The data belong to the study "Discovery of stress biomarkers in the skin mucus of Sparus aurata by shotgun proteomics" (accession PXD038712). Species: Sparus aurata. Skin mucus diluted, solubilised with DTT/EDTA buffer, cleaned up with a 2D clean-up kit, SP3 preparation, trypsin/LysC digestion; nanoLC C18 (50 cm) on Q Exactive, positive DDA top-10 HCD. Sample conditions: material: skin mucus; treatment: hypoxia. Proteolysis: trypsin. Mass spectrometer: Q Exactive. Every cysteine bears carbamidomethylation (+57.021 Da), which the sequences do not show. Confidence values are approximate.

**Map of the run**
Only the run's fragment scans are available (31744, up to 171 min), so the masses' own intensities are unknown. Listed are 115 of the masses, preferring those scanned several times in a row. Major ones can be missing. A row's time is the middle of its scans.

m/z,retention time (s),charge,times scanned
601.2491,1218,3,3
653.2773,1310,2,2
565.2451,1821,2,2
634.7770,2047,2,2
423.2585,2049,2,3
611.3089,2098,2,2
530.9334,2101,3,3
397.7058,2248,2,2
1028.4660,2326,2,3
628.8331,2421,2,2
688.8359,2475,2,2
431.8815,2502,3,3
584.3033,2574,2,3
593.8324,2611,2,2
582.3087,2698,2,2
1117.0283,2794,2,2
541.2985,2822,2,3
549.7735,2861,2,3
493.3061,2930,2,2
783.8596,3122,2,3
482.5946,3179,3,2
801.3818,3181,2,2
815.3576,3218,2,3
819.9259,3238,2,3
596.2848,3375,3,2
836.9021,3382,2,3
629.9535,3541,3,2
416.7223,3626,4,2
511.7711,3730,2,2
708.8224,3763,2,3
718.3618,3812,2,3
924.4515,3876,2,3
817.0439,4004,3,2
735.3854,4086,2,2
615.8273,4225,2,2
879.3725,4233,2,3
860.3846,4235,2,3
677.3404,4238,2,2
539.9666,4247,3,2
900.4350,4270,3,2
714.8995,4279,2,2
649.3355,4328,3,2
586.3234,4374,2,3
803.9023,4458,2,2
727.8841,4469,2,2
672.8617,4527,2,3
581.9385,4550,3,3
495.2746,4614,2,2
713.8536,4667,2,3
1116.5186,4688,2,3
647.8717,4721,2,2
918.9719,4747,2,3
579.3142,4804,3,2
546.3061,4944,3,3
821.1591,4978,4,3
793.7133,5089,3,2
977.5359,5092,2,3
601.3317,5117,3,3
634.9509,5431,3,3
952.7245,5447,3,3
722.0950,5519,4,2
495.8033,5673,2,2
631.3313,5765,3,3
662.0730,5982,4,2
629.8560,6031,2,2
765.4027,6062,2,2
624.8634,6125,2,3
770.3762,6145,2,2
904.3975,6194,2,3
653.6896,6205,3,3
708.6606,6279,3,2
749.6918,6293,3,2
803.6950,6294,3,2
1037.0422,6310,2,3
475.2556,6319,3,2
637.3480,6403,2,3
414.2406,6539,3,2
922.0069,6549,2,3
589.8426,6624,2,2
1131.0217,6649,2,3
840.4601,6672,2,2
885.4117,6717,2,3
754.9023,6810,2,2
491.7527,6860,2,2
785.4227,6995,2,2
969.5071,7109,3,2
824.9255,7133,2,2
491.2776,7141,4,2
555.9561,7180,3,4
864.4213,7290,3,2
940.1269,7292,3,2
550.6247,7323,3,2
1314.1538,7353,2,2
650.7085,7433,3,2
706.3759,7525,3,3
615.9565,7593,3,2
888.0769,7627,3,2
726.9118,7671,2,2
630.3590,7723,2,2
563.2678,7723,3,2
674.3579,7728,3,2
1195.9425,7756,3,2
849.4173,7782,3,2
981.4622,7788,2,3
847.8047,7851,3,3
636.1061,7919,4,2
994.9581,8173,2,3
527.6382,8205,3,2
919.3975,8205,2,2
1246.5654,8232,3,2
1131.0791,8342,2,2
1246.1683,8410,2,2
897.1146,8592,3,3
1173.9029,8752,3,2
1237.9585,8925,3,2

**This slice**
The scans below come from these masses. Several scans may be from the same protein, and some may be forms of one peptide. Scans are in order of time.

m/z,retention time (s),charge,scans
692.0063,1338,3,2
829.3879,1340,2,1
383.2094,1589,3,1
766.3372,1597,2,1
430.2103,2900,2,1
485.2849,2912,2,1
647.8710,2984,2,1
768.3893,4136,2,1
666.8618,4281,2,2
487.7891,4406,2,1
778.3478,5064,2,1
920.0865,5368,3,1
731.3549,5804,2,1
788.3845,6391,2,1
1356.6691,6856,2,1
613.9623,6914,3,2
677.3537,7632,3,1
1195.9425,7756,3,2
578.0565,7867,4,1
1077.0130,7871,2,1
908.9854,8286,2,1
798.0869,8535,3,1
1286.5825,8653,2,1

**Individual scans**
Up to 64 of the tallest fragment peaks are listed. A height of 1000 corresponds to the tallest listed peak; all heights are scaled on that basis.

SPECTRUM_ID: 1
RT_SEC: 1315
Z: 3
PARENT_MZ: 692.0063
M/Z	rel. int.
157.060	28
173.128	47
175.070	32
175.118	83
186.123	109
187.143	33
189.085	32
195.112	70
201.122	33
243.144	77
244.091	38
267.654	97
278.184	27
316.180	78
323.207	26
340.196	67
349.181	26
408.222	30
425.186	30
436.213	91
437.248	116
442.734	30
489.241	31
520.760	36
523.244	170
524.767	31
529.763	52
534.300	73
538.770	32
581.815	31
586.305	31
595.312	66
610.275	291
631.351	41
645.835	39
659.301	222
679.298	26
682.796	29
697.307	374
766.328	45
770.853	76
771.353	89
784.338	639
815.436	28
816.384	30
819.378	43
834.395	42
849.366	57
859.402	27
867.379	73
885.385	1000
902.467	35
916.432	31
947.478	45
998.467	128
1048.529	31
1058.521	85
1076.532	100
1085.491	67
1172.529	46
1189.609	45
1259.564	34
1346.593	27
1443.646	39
Proposed sequence: GGKPPPPPSSSSITSSSSSSSR (0.99)
Protein: WAS/WASL interacting protein family member 2 (WIPF2, A0A671TT95)
Identified fragments: internal-SS-H2O = 157.060 | internal-SI-CO = 173.128 | internal-SS = 175.070 | y(1) = 175.118 | internal-GK = 186.123 | internal-TS = 189.085 | internal-PP = 195.112 | internal-SI = 201.122 | b(3) = 243.144 | b(6)^2+ = 267.654 | b(7)^2+ = 316.180 | internal-KPP = 323.207 | b(4) = 340.196 | y(3) = 349.181 | b(9)^2+ = 408.222 | y(4) = 436.213 | b(5) = 437.248 | b(10)-H2O^2+ = 442.734 | y(5) = 523.244 | b(12)-H2O^2+ = 529.763 | b(6) = 534.300 | b(12)^2+ = 538.770 | b(13)-H2O^2+ = 586.305 | b(13)^2+ = 595.312 | y(6) = 610.275 | b(7) = 631.351 | b(14)^2+ = 645.835 | y(7)-H2O = 679.298 | y(7) = 697.307 | y(8)-H2O = 766.328 | y(16)^2+ = 770.853 | y(16)^2+ M+1 = 771.353 | y(8) = 784.338 | b(9) = 815.436 | y(17)^2+ = 819.378 | y(9)-H2O = 867.379 | y(9) = 885.385 | b(10) = 902.467 | y(19)^2+ = 916.432 | y(10) = 998.467 | a(12) = 1048.529 | b(12)-H2O = 1058.521 | b(12) = 1076.532 | y(11) = 1085.491 | y(12) = 1172.529 | b(13) = 1189.609 | y(13) = 1259.564 | y(14) = 1346.593 | y(15) = 1443.646

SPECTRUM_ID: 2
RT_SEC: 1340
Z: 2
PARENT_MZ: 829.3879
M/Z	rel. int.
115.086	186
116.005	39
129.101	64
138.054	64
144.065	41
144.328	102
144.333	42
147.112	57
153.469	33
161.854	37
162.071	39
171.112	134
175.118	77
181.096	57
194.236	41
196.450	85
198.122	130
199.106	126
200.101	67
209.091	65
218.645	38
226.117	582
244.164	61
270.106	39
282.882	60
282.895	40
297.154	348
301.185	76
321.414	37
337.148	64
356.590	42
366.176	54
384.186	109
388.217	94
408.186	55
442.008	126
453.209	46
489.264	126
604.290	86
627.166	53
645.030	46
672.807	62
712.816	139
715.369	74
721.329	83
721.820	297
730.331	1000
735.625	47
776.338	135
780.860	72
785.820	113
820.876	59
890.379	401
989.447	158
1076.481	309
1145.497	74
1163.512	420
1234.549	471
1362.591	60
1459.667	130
Proposed sequence: PTPQASSVNGDDTSGPK (0.99)
Protein: FYN-binding protein 1-like (fyb1b, A0A671XXE0)
Identified fragments: y(1)-H2O = 129.101 | y(1) = 147.112 | a(2) = 171.112 | b(2)-H2O = 181.096 | internal-PQ-CO = 198.122 | b(2) = 199.106 | internal-QA = 200.101 | internal-PQ = 226.117 | y(2) = 244.164 | internal-PQA = 297.154 | y(3) = 301.185 | internal-PQAS = 384.186 | y(4) = 388.217 | y(5) = 489.264 | y(6) = 604.290 | y(14)-H2O^2+ = 672.807 | y(15)-H2O^2+ = 721.329 | y(15)-NH3^2+ = 721.820 | y(15)^2+ = 730.331 | y(8) = 776.338 | y(16)^2+ = 780.860 | precursor-NH3^2+ = 820.876 | y(9) = 890.379 | y(10) = 989.447 | y(11) = 1076.481 | y(12)-H2O = 1145.497 | y(12) = 1163.512 | y(13) = 1234.549 | y(15) = 1459.667

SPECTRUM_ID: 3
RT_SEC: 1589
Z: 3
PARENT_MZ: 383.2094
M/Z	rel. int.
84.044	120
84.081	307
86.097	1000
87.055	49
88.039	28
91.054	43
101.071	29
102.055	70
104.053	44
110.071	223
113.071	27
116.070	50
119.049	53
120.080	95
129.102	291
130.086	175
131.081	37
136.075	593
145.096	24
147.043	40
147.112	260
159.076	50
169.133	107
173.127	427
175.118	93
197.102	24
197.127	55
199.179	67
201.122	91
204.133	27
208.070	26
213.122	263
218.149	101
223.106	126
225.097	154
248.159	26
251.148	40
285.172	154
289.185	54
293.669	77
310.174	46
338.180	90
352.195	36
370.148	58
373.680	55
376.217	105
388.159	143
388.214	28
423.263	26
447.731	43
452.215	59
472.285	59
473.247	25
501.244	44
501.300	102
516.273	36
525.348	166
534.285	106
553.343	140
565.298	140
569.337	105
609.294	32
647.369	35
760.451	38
Proposed sequence: YSHLIGTSAAK (0.99)
Protein: Sperm-associated antigen 7 homolog (SPAG7, A0A671YT78)
Identified fragments: immonium K-NH3 = 84.081 | immonium L/I = 86.097 | immonium H = 110.071 | y(1)-H2O = 129.102 | y(1)-NH3 = 130.086 | internal-GT-CO = 131.081 | immonium Y = 136.075 | y(3)^2+ = 145.096 | y(1) = 147.112 | internal-GT = 159.076 | internal-SH-CO = 197.102 | y(2)-NH3 = 201.122 | y(2) = 218.149 | a(2) = 223.106 | internal-SH = 225.097 | internal-HL = 251.148 | y(3) = 289.185 | internal-SHL = 338.180 | b(3)-H2O = 370.148 | y(4) = 376.217 | b(3) = 388.159 | a(4) = 473.247 | b(4) = 501.244 | y(6)-H2O = 516.273 | y(6) = 534.285 | y(7) = 647.369 | y(8) = 760.451

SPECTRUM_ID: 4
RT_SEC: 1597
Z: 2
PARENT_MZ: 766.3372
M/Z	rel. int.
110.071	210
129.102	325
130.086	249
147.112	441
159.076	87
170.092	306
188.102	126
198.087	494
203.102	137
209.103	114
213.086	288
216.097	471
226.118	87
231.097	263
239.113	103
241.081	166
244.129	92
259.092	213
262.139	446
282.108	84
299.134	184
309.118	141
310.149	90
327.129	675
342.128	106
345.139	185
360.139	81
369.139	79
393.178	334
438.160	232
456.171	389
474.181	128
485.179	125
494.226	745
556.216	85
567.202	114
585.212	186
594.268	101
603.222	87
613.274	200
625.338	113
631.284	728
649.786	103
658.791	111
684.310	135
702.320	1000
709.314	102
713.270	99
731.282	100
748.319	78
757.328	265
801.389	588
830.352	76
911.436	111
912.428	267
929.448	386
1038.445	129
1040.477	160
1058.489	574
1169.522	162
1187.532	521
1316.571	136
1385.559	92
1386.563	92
Proposed sequence: GGTEEEQVAHTMDK (0.99)
Protein: Transaldolase (TALDO1, A0A671TRA6)
Identified fragments: immonium H = 110.071 | y(1)-H2O = 129.102 | y(1)-NH3 = 130.086 | y(1) = 147.112 | internal-GT = 159.076 | a(3) = 188.102 | b(3)-H2O = 198.087 | internal-TE-CO = 203.102 | internal-AH = 209.103 | internal-TE-H2O = 213.086 | b(3) = 216.097 | internal-TE = 231.097 | internal-HT = 239.113 | internal-EE-H2O = 241.081 | y(2)-H2O = 244.129 | internal-EE = 259.092 | y(2) = 262.139 | internal-AHT = 310.149 | b(4)-H2O = 327.129 | internal-TEE-H2O = 342.128 | b(4) = 345.139 | internal-TEE = 360.139 | y(3) = 393.178 | b(5)-H2O = 456.171 | b(5) = 474.181 | internal-HTMD = 485.179 | y(4) = 494.226 | b(6)-H2O = 585.212 | y(10)^2+ = 594.268 | b(6) = 603.222 | y(5)-H2O = 613.274 | y(5) = 631.284 | y(11)-H2O^2+ = 649.786 | y(11)^2+ = 658.791 | y(6)-H2O = 684.310 | y(6) = 702.320 | y(12)^2+ = 709.314 | b(7)-H2O = 713.270 | b(7) = 731.282 | precursor-H2O^2+ = 757.328 | y(7) = 801.389 | b(8) = 830.352 | y(8)-H2O = 911.436 | y(8)-NH3 = 912.428 | y(8) = 929.448 | b(10) = 1038.445 | y(9)-H2O = 1040.477 | y(9) = 1058.489 | y(10)-H2O = 1169.522 | y(10) = 1187.532 | y(11) = 1316.571 | b(13) = 1385.559 | b(13) M+1 = 1386.563

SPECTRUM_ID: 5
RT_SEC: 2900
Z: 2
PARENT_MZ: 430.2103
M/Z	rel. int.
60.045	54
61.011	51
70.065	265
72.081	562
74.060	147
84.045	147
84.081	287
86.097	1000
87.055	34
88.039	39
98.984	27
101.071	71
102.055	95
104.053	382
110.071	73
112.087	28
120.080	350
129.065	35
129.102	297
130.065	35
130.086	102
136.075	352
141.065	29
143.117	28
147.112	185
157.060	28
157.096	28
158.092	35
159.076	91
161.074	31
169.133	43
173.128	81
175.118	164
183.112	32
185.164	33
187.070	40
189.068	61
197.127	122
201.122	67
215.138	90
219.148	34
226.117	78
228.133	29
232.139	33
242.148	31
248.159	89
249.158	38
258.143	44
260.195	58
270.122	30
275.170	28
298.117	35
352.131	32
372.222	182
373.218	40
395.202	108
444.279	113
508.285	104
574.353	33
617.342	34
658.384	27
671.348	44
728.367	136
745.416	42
Proposed sequence: MGYLYGR (0.99)
Protein: Nuclear protein localization protein 4 homolog (NPLOC4, A0A671XHQ0)
Identified fragments: immonium L/I = 86.097 | immonium M = 104.053 | immonium R-NH3 = 112.087 | immonium Y = 136.075 | y(1)-NH3 = 158.092 | a(2) = 161.074 | y(1) = 175.118 | b(2) = 189.068 | y(2) = 232.139 | b(3) = 352.131 | y(3) = 395.202 | y(4) = 508.285 | y(5) = 671.348 | y(6) = 728.367

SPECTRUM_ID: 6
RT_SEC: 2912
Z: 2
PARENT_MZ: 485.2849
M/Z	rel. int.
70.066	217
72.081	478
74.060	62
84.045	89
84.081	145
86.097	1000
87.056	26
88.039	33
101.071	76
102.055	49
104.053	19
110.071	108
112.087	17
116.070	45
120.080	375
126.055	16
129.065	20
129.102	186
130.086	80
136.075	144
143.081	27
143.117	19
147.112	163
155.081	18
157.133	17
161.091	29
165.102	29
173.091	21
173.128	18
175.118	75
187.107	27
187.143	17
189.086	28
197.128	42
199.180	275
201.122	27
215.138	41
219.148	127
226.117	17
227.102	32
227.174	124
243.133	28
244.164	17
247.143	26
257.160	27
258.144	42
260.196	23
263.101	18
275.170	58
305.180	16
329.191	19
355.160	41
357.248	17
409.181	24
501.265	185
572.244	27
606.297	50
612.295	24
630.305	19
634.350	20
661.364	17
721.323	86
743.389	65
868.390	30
Proposed sequence: LLLEPEQK (0.99)
Protein: DnaJ homolog subfamily C member 8 (DNAJC8, A0A671U310)
Identified fragments: immonium P = 70.066 | immonium E-H2O = 84.045 | immonium K-NH3 = 84.081 | immonium L/I = 86.097 | immonium Q = 101.071 | immonium E = 102.055 | y(1)-H2O = 129.102 | y(1)-NH3 = 130.086 | y(1) = 147.112 | a(2) = 199.180 | internal-LE-CO = 215.138 | internal-EP = 227.102 | b(2) = 227.174 | internal-LE = 243.133 | y(2)-H2O = 257.160 | y(2)-NH3 = 258.144 | y(2) = 275.170 | internal-PEQ = 355.160 | y(4) = 501.265 | y(5)-H2O = 612.295 | y(5) = 630.305 | y(6) = 743.389
Looks chimeric with: VFDYNGPR (2+), giving y(1) = 175.118 | b(2) = 247.143 | y(3) = 329.191 | y(5) = 606.297 | y(6) = 721.323 | y(7) = 868.390

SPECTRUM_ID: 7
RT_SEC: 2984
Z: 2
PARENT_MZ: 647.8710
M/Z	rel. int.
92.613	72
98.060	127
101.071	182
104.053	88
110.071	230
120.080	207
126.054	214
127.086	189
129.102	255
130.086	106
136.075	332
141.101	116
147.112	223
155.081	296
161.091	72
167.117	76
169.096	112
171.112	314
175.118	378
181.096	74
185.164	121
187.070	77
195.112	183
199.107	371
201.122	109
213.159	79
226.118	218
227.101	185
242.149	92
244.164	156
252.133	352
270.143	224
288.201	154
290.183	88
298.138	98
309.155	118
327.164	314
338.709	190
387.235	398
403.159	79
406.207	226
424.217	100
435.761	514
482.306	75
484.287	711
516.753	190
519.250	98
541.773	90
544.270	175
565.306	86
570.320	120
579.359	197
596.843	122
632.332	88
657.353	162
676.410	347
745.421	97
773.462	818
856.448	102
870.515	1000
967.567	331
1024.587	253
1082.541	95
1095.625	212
Proposed sequence: TPAGPPPPPPPIR selected as M+1 (0.99)
Protein: WAS/WASL interacting protein family member 2 (WIPF2, A0A671TT95)
Identified fragments: internal-GP-CO = 127.086 | internal-PA-CO = 141.101 | internal-GP = 155.081 | internal-PP-CO = 167.117 | internal-PA = 169.096 | a(2) = 171.112 | y(1) = 175.118 | b(2)-H2O = 181.096 | internal-PP = 195.112 | b(2) = 199.107 | internal-PAG = 226.118 | a(3) = 242.149 | b(3)-H2O = 252.133 | b(3) = 270.143 | y(2) = 288.201 | b(4)-H2O = 309.155 | b(4) = 327.164 | y(6)^2+ = 338.709 | y(7)^2+ = 387.235 | b(5)-H2O = 406.207 | b(5) = 424.217 | y(8)^2+ = 435.761 | y(4) = 482.306 | y(9)^2+ = 484.287 | y(5) = 579.359 | y(12)^2+ = 596.843 | y(6) = 676.410 | y(7) = 773.462 | y(8) = 870.515 | y(9) = 967.567 | y(10) = 1024.587 | y(11) = 1095.625

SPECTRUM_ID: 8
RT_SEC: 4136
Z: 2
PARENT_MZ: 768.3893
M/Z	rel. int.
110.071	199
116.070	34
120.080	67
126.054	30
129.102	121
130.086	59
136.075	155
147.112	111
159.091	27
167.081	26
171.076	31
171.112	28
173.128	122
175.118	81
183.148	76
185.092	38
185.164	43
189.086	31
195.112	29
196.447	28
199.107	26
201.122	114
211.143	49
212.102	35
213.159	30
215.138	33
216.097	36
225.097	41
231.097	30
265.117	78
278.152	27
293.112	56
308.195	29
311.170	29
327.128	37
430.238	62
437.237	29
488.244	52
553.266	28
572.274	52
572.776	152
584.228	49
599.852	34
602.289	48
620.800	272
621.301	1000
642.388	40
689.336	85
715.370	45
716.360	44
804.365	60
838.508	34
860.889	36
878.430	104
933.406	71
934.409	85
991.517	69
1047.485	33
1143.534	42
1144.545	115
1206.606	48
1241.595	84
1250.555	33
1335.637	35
Proposed sequence: TVESQLYINPESR (0.99)
Protein: Dedicator of cytokinesis 4b (DOCK4, A0A671Y5X4)
Identified fragments: immonium Y = 136.075 | a(2) = 173.128 | y(1) = 175.118 | b(2) = 201.122 | y(4) = 488.244 | y(5) = 602.289 | y(6) = 715.370 | y(7) = 878.430 | y(8) = 991.517 | y(10) = 1206.606 | y(11) = 1335.637
Looks chimeric with: YEPPIEDGAMPSAR (2+), giving b(2) = 293.112 | y(4) = 430.238 | y(7) = 689.336 | y(8) = 804.365 | y(9) = 933.406 | y(11) = 1143.534

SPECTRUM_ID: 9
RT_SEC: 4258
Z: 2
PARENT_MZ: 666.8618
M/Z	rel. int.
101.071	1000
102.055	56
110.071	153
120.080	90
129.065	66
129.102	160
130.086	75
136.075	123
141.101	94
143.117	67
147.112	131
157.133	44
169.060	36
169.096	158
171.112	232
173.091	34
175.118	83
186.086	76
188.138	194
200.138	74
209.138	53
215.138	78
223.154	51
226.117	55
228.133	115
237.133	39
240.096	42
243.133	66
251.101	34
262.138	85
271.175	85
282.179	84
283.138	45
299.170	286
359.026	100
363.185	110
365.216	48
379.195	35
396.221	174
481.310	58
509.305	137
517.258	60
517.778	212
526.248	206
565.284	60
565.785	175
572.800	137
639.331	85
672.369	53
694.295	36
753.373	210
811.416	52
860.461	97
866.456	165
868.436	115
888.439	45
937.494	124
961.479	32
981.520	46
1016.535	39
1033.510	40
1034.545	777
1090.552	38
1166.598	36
Proposed sequence: LGQPAINIYTDK (0.99)
Protein: EWS RNA-binding protein 1b (ewsr1b, A0A671V4D0)
Identified fragments: immonium Q = 101.071 | y(1)-H2O = 129.102 | y(1)-NH3 = 130.086 | immonium Y = 136.075 | internal-PA-CO = 141.101 | a(2) = 143.117 | y(1) = 147.112 | internal-PA = 169.096 | b(2) = 171.112 | internal-GQ = 186.086 | internal-IN-CO = 200.138 | internal-QP = 226.117 | internal-IN = 228.133 | y(2) = 262.138 | a(3) = 271.175 | internal-PAI = 282.179 | internal-GQP = 283.138 | b(3) = 299.170 | y(3) = 363.185 | b(4)-NH3 = 379.195 | b(4) = 396.221 | internal-PAINI = 509.305 | y(9)^2+ = 517.778 | y(4) = 526.248 | y(10)-H2O^2+ = 572.800 | y(5) = 639.331 | internal-PAINIY = 672.369 | y(6) = 753.373 | y(7) = 866.456 | y(8) = 937.494 | y(9)-H2O = 1016.535 | y(9) = 1034.545

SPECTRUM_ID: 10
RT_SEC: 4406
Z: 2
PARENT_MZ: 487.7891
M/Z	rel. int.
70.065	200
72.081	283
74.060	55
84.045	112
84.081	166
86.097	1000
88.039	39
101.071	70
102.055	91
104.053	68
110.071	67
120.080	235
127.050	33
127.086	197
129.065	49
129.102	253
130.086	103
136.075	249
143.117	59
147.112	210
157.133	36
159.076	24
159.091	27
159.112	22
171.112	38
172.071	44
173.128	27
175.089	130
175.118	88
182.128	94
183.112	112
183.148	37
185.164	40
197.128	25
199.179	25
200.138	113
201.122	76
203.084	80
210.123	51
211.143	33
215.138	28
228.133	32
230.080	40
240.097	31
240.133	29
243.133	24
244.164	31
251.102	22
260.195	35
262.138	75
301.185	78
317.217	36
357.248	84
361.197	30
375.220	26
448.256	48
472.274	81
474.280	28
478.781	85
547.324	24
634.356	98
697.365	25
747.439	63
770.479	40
Proposed sequence: QVISVMGIK (0.99)
Protein: Medium-chain acyl-CoA ligase ACSF2, mitochondrial (ACSF2, A0A671YHJ5)
Identified fragments: immonium V = 72.081 | immonium Q-NH3 = 84.045 | immonium K-NH3 = 84.081 | immonium L/I = 86.097 | a(1) = 101.071 | immonium M = 104.053 | y(1)-H2O = 129.102 | y(1)-NH3 = 130.086 | internal-GI-CO = 143.117 | y(1) = 147.112 | internal-GI = 171.112 | internal-IS-CO = 173.128 | internal-IS-H2O = 183.112 | a(2) = 200.138 | internal-IS = 201.122 | b(2)-H2O = 210.123 | b(2) = 228.133 | y(2) = 260.195 | y(3) = 317.217 | y(4) = 448.256 | precursor-H2O^2+ = 478.781 | y(5) = 547.324 | y(6) = 634.356 | b(7)-H2O = 697.365 | y(7) = 747.439

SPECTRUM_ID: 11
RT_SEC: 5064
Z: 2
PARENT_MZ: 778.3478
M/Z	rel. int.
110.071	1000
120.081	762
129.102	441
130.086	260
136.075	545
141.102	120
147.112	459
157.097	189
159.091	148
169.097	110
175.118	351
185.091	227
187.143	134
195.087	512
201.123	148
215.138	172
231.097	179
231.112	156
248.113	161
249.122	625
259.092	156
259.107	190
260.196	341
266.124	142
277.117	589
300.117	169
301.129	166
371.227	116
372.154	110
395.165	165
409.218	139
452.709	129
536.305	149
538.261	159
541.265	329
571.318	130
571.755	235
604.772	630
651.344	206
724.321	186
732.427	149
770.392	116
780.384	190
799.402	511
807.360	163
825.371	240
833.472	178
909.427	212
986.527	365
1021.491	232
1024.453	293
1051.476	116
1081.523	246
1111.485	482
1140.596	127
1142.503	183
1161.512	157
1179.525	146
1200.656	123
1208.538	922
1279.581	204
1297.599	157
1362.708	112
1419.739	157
Proposed sequence: EFAPSDEELEAYR (0.99)
Protein: Sperm-associated antigen 7 homolog (SPAG7, A0A671YT78)
Identified fragments: immonium F = 120.081 | immonium Y = 136.075 | y(1) = 175.118 | a(2) = 249.122 | b(2)-H2O = 259.107 | b(2) = 277.117 | internal-PSD = 300.117 | y(3) = 409.218 | y(4) = 538.261 | y(10)^2+ = 604.772 | y(5) = 651.344 | y(6) = 780.384 | y(7) = 909.427 | y(8) = 1024.453 | y(9) = 1111.485 | y(10) = 1208.538 | y(11) = 1279.581

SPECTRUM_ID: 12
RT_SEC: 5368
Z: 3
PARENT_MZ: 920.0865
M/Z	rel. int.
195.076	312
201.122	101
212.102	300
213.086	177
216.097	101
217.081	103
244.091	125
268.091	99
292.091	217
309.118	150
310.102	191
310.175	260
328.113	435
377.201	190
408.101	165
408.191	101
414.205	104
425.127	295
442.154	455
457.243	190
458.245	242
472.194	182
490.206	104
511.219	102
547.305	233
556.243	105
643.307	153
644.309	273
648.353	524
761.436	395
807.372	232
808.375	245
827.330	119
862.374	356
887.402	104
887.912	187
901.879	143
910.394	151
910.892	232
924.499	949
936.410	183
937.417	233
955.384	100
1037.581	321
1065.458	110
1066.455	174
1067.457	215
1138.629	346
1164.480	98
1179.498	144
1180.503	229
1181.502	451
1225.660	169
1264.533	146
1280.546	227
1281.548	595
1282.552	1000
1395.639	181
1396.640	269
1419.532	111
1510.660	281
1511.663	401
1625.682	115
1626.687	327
Proposed sequence: EM[+15.9949]GRPEEQDDSENSTIYITGLTEK (0.90)
Protein: EWS RNA-binding protein 1b (ewsr1b, A0A671V4D0)
Identified fragments: b(2)-CH4SO = 213.086 | y(3) = 377.201 | b(4)-H2O = 472.194 | b(4) = 490.206 | y(5) = 547.305 | y(6) = 648.353 | y(7) = 761.436 | b(7)-H2O = 827.330 | y(8) = 924.499 | b(8)-H2O = 955.384 | y(9) = 1037.581 | y(10) = 1138.629 | y(11) = 1225.660 | b(12) = 1419.532

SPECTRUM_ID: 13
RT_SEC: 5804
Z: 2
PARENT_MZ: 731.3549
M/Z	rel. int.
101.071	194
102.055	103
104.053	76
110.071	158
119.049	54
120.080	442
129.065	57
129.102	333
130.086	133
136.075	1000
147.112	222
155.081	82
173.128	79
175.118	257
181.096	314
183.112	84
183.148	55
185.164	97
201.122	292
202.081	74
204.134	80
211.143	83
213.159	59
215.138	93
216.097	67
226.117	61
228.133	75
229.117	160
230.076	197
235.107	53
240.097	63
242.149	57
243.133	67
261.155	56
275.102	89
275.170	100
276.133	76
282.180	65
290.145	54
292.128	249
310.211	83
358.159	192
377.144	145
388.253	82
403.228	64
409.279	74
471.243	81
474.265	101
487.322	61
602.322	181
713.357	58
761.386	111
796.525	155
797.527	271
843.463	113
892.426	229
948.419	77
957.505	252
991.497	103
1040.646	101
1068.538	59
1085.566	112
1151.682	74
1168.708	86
Proposed sequence: NDFQNLQQALDR (0.99)
Protein: Speckle targeted PIP5K1A-regulated poly(A) polymerase (tut1, A0A671VEW4)
Identified fragments: immonium Q = 101.071 | immonium F = 120.080 | y(1) = 175.118 | a(2) = 202.081 | b(2) = 230.076 | y(2) = 290.145 | b(3) = 377.144 | y(3) = 403.228 | y(4) = 474.265 | y(5) = 602.322 | y(6)-NH3 = 713.357 | y(7) = 843.463 | y(8) = 957.505 | y(9)-NH3 = 1068.538 | y(9) = 1085.566
Looks chimeric with: YQQSGVPLVVLAGK (2+), giving y(1) = 147.112 | y(2) = 204.134 | y(3) = 275.170 | b(2) = 292.128 | y(4) = 388.253 | y(5) = 487.322 | y(8) = 796.525

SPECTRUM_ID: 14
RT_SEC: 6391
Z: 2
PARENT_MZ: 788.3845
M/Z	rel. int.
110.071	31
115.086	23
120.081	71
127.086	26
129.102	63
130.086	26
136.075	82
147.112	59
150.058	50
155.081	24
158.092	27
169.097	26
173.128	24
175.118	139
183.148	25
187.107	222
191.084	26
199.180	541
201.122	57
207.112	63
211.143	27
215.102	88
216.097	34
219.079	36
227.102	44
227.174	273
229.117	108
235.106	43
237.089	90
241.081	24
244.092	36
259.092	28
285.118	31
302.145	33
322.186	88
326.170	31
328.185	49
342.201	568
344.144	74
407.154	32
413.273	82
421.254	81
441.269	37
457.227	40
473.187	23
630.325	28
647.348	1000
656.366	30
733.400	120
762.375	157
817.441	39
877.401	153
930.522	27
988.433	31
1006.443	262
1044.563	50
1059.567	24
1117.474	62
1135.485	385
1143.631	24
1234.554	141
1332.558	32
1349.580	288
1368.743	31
Proposed sequence: LLDVEEDDPEVFR (0.99)
Protein: DnaJ homolog subfamily C member 8 (DNAJC8, A0A671U310)
Identified fragments: immonium F = 120.081 | y(1)-NH3 = 158.092 | y(1) = 175.118 | internal-DV-CO = 187.107 | a(2) = 199.180 | internal-LD-CO = 201.122 | internal-DV = 215.102 | internal-PE = 227.102 | b(2) = 227.174 | internal-LD = 229.117 | internal-EE-H2O = 241.081 | internal-EE = 259.092 | y(2) = 322.186 | internal-PEV = 326.170 | internal-LDV = 328.185 | b(3) = 342.201 | internal-DVE = 344.144 | a(4) = 413.273 | y(3) = 421.254 | b(4) = 441.269 | internal-LDVE = 457.227 | internal-DVEE = 473.187 | y(5)-NH3 = 630.325 | y(5) = 647.348 | y(6) = 762.375 | y(7) = 877.401 | y(8)-H2O = 988.433 | y(8) = 1006.443 | y(9)-H2O = 1117.474 | y(9) = 1135.485 | y(10) = 1234.554 | y(11)-NH3 = 1332.558 | y(11) = 1349.580

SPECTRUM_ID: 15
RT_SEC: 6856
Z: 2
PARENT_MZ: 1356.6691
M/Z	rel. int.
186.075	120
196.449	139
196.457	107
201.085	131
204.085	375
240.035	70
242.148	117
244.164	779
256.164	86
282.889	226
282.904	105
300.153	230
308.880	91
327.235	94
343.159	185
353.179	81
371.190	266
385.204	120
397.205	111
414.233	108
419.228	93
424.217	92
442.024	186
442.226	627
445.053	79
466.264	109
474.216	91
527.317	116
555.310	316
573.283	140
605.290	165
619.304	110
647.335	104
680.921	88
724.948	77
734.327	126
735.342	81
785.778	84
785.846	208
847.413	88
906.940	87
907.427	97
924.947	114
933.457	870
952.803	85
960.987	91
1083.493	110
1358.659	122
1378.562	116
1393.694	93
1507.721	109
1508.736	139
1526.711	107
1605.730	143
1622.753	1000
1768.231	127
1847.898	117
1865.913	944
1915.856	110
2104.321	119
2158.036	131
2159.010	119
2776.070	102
Proposed sequence: AEVAAIYEPPQNATQNSLELVDDPK (0.90)
Protein: Nuclear protein localization protein 4 homolog (NPLOC4, A0A671XHQ0)
Identified fragments: b(2) = 201.085 | internal-VAA = 242.148 | y(2) = 244.164 | internal-AAI = 256.164 | b(3) = 300.153 | b(4)-H2O = 353.179 | b(4) = 371.190 | a(5) = 414.233 | internal-AAIY = 419.228 | b(5)-H2O = 424.217 | b(5) = 442.226 | y(4) = 474.216 | a(6) = 527.317 | b(6) = 555.310 | y(5) = 573.283 | b(8) = 847.413 | y(17)-NH3^2+ = 924.947 | y(17)^2+ = 933.457 | y(12) = 1358.659 | y(14)-NH3 = 1526.711 | y(17)-H2O = 1847.898 | y(17) = 1865.913

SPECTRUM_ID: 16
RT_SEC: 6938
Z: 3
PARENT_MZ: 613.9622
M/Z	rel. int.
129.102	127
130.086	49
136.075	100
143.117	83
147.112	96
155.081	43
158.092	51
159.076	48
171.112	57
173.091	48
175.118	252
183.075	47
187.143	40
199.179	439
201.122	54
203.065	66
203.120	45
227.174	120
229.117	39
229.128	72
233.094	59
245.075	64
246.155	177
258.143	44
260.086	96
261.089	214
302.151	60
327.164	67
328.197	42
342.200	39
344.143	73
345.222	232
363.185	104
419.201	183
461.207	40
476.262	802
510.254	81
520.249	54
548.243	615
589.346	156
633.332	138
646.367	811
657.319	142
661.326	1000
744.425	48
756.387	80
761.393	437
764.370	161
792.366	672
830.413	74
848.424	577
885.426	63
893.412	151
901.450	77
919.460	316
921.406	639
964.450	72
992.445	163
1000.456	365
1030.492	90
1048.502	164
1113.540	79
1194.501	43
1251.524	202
Proposed sequence: RFDEIMEASDGIMVAR (0.99)
Protein: Pyruvate kinase (PKM, A0A671VT28)
Identified fragments: internal-GI-CO = 143.117 | y(1)-NH3 = 158.092 | internal-AS = 159.076 | internal-GI = 171.112 | y(1) = 175.118 | internal-SD = 203.065 | y(2)-NH3 = 229.128 | internal-ME-CO = 233.094 | internal-DE = 245.075 | y(2) = 246.155 | internal-SDG = 260.086 | internal-ME = 261.089 | internal-GIM = 302.151 | y(3)-NH3 = 328.197 | y(3) = 345.222 | b(3) = 419.201 | b(7)^2+ = 461.207 | y(4) = 476.262 | a(4) = 520.249 | b(4) = 548.243 | y(5) = 589.346 | a(5) = 633.332 | y(6) = 646.367 | b(5) = 661.326 | y(7) = 761.393 | a(6) = 764.370 | b(6) = 792.366 | y(8)-H2O = 830.413 | y(8) = 848.424 | a(7) = 893.412 | y(9)-H2O = 901.450 | y(9) = 919.460 | b(7) = 921.406 | a(8) = 964.450 | b(8) = 992.445 | y(10)-H2O = 1030.492 | y(10) = 1048.502 | b(10) = 1194.501 | b(11) = 1251.524

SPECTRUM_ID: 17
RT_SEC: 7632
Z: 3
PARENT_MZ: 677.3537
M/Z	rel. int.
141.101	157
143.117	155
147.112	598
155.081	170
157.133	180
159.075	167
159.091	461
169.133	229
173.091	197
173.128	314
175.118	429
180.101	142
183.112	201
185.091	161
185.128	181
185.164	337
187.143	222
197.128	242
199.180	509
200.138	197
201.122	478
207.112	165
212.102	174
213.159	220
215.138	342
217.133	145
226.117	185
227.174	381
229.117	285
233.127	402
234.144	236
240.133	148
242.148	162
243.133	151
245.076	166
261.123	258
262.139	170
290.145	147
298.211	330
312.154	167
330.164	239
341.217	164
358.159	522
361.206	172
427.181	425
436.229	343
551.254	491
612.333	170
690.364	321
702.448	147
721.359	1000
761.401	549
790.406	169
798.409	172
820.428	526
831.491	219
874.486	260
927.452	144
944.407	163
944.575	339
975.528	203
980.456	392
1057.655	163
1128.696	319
Proposed sequence: TAKPVDWEQTLASLEVDK (0.99)
Protein: Deoxyribodipyrimidine photo-lyase (cpdp, A0A671ULS9)
Identified fragments: y(1) = 147.112 | b(2)-H2O = 155.081 | immonium W = 159.091 | b(2) = 173.091 | y(2) = 262.139 | internal-PVD = 312.154 | internal-SLE = 330.164 | y(3) = 361.206 | b(6) = 612.333 | y(6) = 690.364 | y(7) = 761.401 | b(7) = 798.409 | y(8) = 874.486 | b(8) = 927.452 | y(9) = 975.528

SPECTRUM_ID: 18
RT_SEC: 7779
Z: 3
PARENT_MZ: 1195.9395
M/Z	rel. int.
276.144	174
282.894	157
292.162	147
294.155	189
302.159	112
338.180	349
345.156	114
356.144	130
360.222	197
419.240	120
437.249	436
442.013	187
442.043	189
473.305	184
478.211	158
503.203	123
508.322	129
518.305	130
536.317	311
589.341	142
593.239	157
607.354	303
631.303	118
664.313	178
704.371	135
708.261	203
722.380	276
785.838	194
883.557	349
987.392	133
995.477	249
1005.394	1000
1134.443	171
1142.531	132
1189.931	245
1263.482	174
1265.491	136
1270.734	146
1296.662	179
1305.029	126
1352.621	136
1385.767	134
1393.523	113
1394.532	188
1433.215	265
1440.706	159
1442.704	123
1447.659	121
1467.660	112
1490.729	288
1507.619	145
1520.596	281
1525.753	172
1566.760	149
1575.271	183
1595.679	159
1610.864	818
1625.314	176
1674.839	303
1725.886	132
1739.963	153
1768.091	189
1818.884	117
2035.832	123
Proposed sequence: HTVVVADTGDFNAIDEYKPQDATTNPSLILAAAK (0.90)
Protein: Transaldolase (TALDO1, A0A671TRA6)
Identified fragments: internal-YK = 292.162 | b(3) = 338.180 | y(4) = 360.222 | b(4)-H2O = 419.240 | b(4) = 437.249 | y(5) = 473.305 | a(5) = 508.322 | b(5)-H2O = 518.305 | b(5) = 536.317 | b(6)-H2O = 589.341 | b(6) = 607.354 | b(13)^2+ = 664.313 | b(7)-H2O = 704.371 | b(7) = 722.380 | y(9) = 883.557 | b(10) = 995.477 | b(11) = 1142.531 | precursor-H2O^3+ = 1189.931 | y(13) = 1270.734 | y(14) = 1385.767 | b(14) = 1440.706 | y(29)^2+ = 1525.753 | y(30)-NH3^2+ = 1566.760 | y(30)^2+ = 1575.271 | y(16) = 1610.864

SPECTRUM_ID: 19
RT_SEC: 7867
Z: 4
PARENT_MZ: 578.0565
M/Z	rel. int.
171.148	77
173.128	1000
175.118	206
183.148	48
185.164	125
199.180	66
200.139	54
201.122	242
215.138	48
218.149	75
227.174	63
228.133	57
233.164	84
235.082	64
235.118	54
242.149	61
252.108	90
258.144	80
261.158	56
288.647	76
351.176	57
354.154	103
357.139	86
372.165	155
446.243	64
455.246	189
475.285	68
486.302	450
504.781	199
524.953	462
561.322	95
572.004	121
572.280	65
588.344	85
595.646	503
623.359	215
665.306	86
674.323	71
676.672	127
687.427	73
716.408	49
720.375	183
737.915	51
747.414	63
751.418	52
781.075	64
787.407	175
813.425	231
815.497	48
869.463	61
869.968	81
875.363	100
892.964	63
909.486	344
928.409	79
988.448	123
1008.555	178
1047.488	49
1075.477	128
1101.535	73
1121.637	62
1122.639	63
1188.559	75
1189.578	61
Proposed sequence: SISFHPSGDFLLVGTQHPTLR (0.99)
Protein: Cleavage stimulation factor subunit 1 (CSTF1, A0A671X343)
Identified fragments: a(2) = 173.128 | y(1) = 175.118 | internal-LL-CO = 199.180 | b(2) = 201.122 | internal-TL = 215.138 | internal-LL = 227.174 | internal-FL-CO = 233.164 | internal-HP = 235.118 | internal-VGT = 258.144 | internal-FL = 261.158 | internal-SFH-H2O = 354.154 | internal-PSGD = 357.139 | internal-SFH = 372.165 | y(8)-H2O^2+ = 446.243 | y(8)^2+ = 455.246 | y(4) = 486.302 | y(9)^2+ = 504.781 | y(10)^2+ = 561.322 | b(5) = 572.280 | y(5) = 623.359 | y(6) = 751.418 | y(16)^2+ = 869.463 | y(16)^2+ M+1 = 869.968 | y(8) = 909.486 | b(9) = 928.409 | y(9) = 1008.555 | a(10) = 1047.488 | b(10) = 1075.477 | y(10) = 1121.637 | y(10) M+1 = 1122.639 | b(11) = 1188.559

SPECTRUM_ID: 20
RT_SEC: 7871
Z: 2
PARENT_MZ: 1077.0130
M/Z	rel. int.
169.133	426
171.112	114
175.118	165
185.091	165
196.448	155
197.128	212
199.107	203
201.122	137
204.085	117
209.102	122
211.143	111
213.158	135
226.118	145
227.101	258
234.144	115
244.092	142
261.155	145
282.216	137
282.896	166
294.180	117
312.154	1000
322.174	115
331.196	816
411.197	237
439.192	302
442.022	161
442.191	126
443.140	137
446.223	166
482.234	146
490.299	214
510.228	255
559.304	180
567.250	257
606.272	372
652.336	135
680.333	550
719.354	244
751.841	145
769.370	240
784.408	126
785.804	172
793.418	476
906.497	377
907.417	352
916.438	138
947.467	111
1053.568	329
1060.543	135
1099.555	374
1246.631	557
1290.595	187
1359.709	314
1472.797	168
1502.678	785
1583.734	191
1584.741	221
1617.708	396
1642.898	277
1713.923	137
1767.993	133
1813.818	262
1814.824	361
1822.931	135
Proposed sequence: EPLPVDPDDDIEVLTEDGGK (0.99)
Protein: APG16-like 1 (ATG16L1, A0A671TKW2)
Identified fragments: a(2) = 199.107 | b(2) = 227.101 | y(3) = 261.155 | internal-PVD = 312.154 | b(3)-H2O = 322.174 | internal-DPDD = 443.140 | y(6) = 606.272 | y(7) = 719.354 | y(14)^2+ = 751.841 | y(17)^2+ = 907.417 | y(9) = 947.467 | y(10) = 1060.543 | y(12) = 1290.595 | y(14) = 1502.678 | y(15) = 1617.708 | y(17) = 1813.818 | y(17) M+1 = 1814.824

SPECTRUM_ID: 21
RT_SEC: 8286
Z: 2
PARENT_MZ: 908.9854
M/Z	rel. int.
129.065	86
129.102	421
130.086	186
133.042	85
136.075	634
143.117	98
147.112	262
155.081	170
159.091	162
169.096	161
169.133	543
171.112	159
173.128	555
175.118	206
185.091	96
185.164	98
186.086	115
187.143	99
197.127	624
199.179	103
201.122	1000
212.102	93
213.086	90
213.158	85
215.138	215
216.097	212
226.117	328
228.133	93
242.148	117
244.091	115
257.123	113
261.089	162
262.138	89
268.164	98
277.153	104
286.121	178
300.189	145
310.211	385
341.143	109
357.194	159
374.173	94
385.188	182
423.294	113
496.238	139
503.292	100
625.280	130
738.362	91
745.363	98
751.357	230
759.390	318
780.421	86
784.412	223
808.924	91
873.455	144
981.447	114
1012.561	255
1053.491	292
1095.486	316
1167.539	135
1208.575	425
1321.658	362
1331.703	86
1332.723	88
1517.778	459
Proposed sequence: SIVPVLLNNEIEAYDK (0.99)
Protein: Syntaxin binding protein 2 (STXBP2, A0A671X9Q9)
Identified fragments: y(1)-H2O = 129.102 | y(1)-NH3 = 130.086 | immonium Y = 136.075 | y(1) = 147.112 | a(2) = 173.128 | b(2) = 201.122 | y(2) = 262.138 | b(3) = 300.189 | internal-IVP = 310.211 | internal-PVLL = 423.294 | y(4) = 496.238 | y(5) = 625.280 | y(6) = 738.362 | y(13)^2+ = 759.390 | y(14)^2+ = 808.924 | y(8) = 981.447 | y(9) = 1095.486 | y(10) = 1208.575 | y(11) = 1321.658 | y(13) = 1517.778

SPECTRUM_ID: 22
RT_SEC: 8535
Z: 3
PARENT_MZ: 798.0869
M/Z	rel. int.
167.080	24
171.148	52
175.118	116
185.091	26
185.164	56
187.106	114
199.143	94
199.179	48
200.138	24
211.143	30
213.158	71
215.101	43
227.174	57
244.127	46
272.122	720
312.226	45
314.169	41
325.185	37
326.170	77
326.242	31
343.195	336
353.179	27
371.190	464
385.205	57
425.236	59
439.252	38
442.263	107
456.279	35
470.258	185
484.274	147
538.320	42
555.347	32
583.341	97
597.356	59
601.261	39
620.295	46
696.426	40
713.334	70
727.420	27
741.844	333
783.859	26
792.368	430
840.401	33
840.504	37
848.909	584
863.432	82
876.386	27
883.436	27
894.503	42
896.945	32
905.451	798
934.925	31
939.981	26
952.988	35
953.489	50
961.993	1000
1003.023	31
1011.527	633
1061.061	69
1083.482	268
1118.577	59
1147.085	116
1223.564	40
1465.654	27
Proposed sequence: VGDVVIILTGWRPGSGYTNTMR (0.99)
Protein: Pyruvate kinase (PKM, A0A671VT28)
Identified fragments: internal-VV-CO = 171.148 | y(1) = 175.118 | internal-VI-CO = 185.164 | internal-DV-CO = 187.106 | internal-VV = 199.143 | internal-II-CO = 199.179 | internal-VI = 213.158 | internal-DV = 215.101 | internal-II = 227.174 | a(3) = 244.127 | b(3) = 272.122 | internal-VVI = 312.226 | internal-DVV = 314.169 | internal-VII = 326.242 | a(4) = 343.195 | b(4)-H2O = 353.179 | b(4) = 371.190 | a(5) = 442.263 | b(5) = 470.258 | a(6) = 555.347 | b(6) = 583.341 | y(11)^2+ = 620.295 | b(7) = 696.426 | y(12)^2+ = 713.334 | y(13)^2+ = 741.844 | y(14)-NH3^2+ = 783.859 | y(14)^2+ = 792.368 | y(15)-NH3^2+ = 840.401 | y(15)^2+ = 848.909 | y(16)-NH3^2+ = 896.945 | y(16)^2+ = 905.451 | y(17)-H2O^2+ = 952.988 | y(17)-NH3^2+ = 953.489 | y(17)^2+ = 961.993 | y(18)-NH3^2+ = 1003.023 | y(18)^2+ = 1011.527 | y(19)^2+ = 1061.061 | y(10) = 1083.482 | y(20)^2+ = 1118.577 | y(21)^2+ = 1147.085 | y(13)-NH3 = 1465.654

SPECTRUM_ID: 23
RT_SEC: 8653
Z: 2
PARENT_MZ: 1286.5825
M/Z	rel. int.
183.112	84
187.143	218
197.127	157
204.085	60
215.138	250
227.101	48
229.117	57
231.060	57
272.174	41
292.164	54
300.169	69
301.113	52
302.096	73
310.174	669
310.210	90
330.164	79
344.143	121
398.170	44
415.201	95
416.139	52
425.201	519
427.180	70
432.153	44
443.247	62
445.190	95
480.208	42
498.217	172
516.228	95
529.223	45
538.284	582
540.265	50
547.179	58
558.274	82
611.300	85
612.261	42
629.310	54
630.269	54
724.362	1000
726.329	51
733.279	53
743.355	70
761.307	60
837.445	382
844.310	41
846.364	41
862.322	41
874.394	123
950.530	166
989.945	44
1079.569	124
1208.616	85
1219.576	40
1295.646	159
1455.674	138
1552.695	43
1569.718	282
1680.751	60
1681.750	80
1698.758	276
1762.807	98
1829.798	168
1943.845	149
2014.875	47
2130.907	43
Proposed sequence: ITLDDANMENCSEELLWLDYK (0.99)
Protein: Pyruvate kinase (PKM, A0A671VT28)
Identified fragments: a(2) = 187.143 | b(2)-H2O = 197.127 | b(2) = 215.138 | internal-LD = 229.117 | internal-DD = 231.060 | internal-LW-CO = 272.174 | y(2)-H2O = 292.164 | internal-LW = 300.169 | internal-DAN = 301.113 | internal-DDA = 302.096 | y(2) = 310.174 | b(3)-H2O = 310.210 | internal-TLD = 330.164 | internal-LDD = 344.143 | internal-DDAN = 416.139 | y(3) = 425.201 | internal-DANM = 432.153 | b(4) = 443.247 | internal-TLDD = 445.190 | y(4) = 538.284 | b(5)-H2O = 540.265 | b(5) = 558.274 | b(6)-H2O = 611.300 | b(6) = 629.310 | y(5) = 724.362 | b(7)-NH3 = 726.329 | b(7) = 743.355 | y(6) = 837.445 | b(8) = 874.394 | y(7) = 950.530 | y(8) = 1079.569 | y(9) = 1208.616 | y(10) = 1295.646 | y(11) = 1455.674 | y(12)-NH3 = 1552.695 | y(12) = 1569.718 | y(13)-H2O = 1680.751 | y(13)-H2O M+1 = 1681.750 | y(13) = 1698.758 | y(14) = 1829.798 | y(15) = 1943.845 | y(16) = 2014.875 | b(18)-NH3 = 2130.907

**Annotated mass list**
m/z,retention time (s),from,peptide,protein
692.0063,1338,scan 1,GGKPPPPPSSSSITSSSSSSSR,WIPF2
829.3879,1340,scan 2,PTPQASSVNGDDTSGPK,fyb1b
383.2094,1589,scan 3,YSHLIGTSAAK,SPAG7
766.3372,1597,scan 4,GGTEEEQVAHTMDK,TALDO1
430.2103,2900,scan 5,MGYLYGR,NPLOC4
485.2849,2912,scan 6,LLLEPEQK,DNAJC8
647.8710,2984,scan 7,TPAGPPPPPPPIR selected as M+1,WIPF2
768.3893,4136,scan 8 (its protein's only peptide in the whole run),TVESQLYINPESR,DOCK4 (rests on one peptide)
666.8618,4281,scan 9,LGQPAINIYTDK,ewsr1b
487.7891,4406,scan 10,QVISVMGIK,ACSF2
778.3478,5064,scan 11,EFAPSDEELEAYR,SPAG7
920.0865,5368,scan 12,EM[+15.9949]GRPEEQDDSENSTIYITGLTEK,ewsr1b
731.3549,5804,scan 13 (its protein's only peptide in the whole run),NDFQNLQQALDR,tut1 (rests on one peptide)
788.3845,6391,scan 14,LLDVEEDDPEVFR,DNAJC8
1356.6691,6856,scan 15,AEVAAIYEPPQNATQNSLELVDDPK,NPLOC4
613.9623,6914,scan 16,RFDEIMEASDGIMVAR,PKM
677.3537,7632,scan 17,TAKPVDWEQTLASLEVDK,cpdp
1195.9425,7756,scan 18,HTVVVADTGDFNAIDEYKPQDATTNPSLILAAAK,TALDO1
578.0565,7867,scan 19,SISFHPSGDFLLVGTQHPTLR,CSTF1
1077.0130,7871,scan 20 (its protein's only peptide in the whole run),EPLPVDPDDDIEVLTEDGGK,ATG16L1 (rests on one peptide)
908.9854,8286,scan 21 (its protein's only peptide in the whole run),SIVPVLLNNEIEAYDK,STXBP2 (rests on one peptide)
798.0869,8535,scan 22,VGDVVIILTGWRPGSGYTNTMR,PKM
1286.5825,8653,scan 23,ITLDDANMENCSEELLWLDYK,PKM

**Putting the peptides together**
- Scans 1 and 7: 2 peptides of WAS/WASL interacting protein family member 2 (WIPF2, A0A671TT95). These scans cover residues 317-351 of its 412 residues.
- Scans 3 and 11: 2 peptides of Sperm-associated antigen 7 homolog (SPAG7, A0A671YT78). These scans cover residues 110-122 and 167-177 of its 229 residues.
- Scans 4 and 18: 2 peptides of Transaldolase (TALDO1, A0A671TRA6). These scans cover residues 22-55 and 74-87 of its 339 residues.
- Scans 5 and 15: 2 peptides of Nuclear protein localization protein 4 homolog (NPLOC4, A0A671XHQ0). These scans cover residues 270-276 and 289-313 of its 629 residues.
- Scans 6 and 14: 2 peptides of DnaJ homolog subfamily C member 8 (DNAJC8, A0A671U310). These scans cover residues 119-126 and 157-169 of its 263 residues.
- Scans 9 and 12: 2 peptides of EWS RNA-binding protein 1b (ewsr1b, A0A671V4D0). These scans cover residues 308-331 and 353-364 of its 601 residues.
- Scans 16, 22 and 23: 3 peptides of Pyruvate kinase (PKM, A0A671VT28). These scans cover residues 164-184, 301-316 and 527-548 of its 553 residues.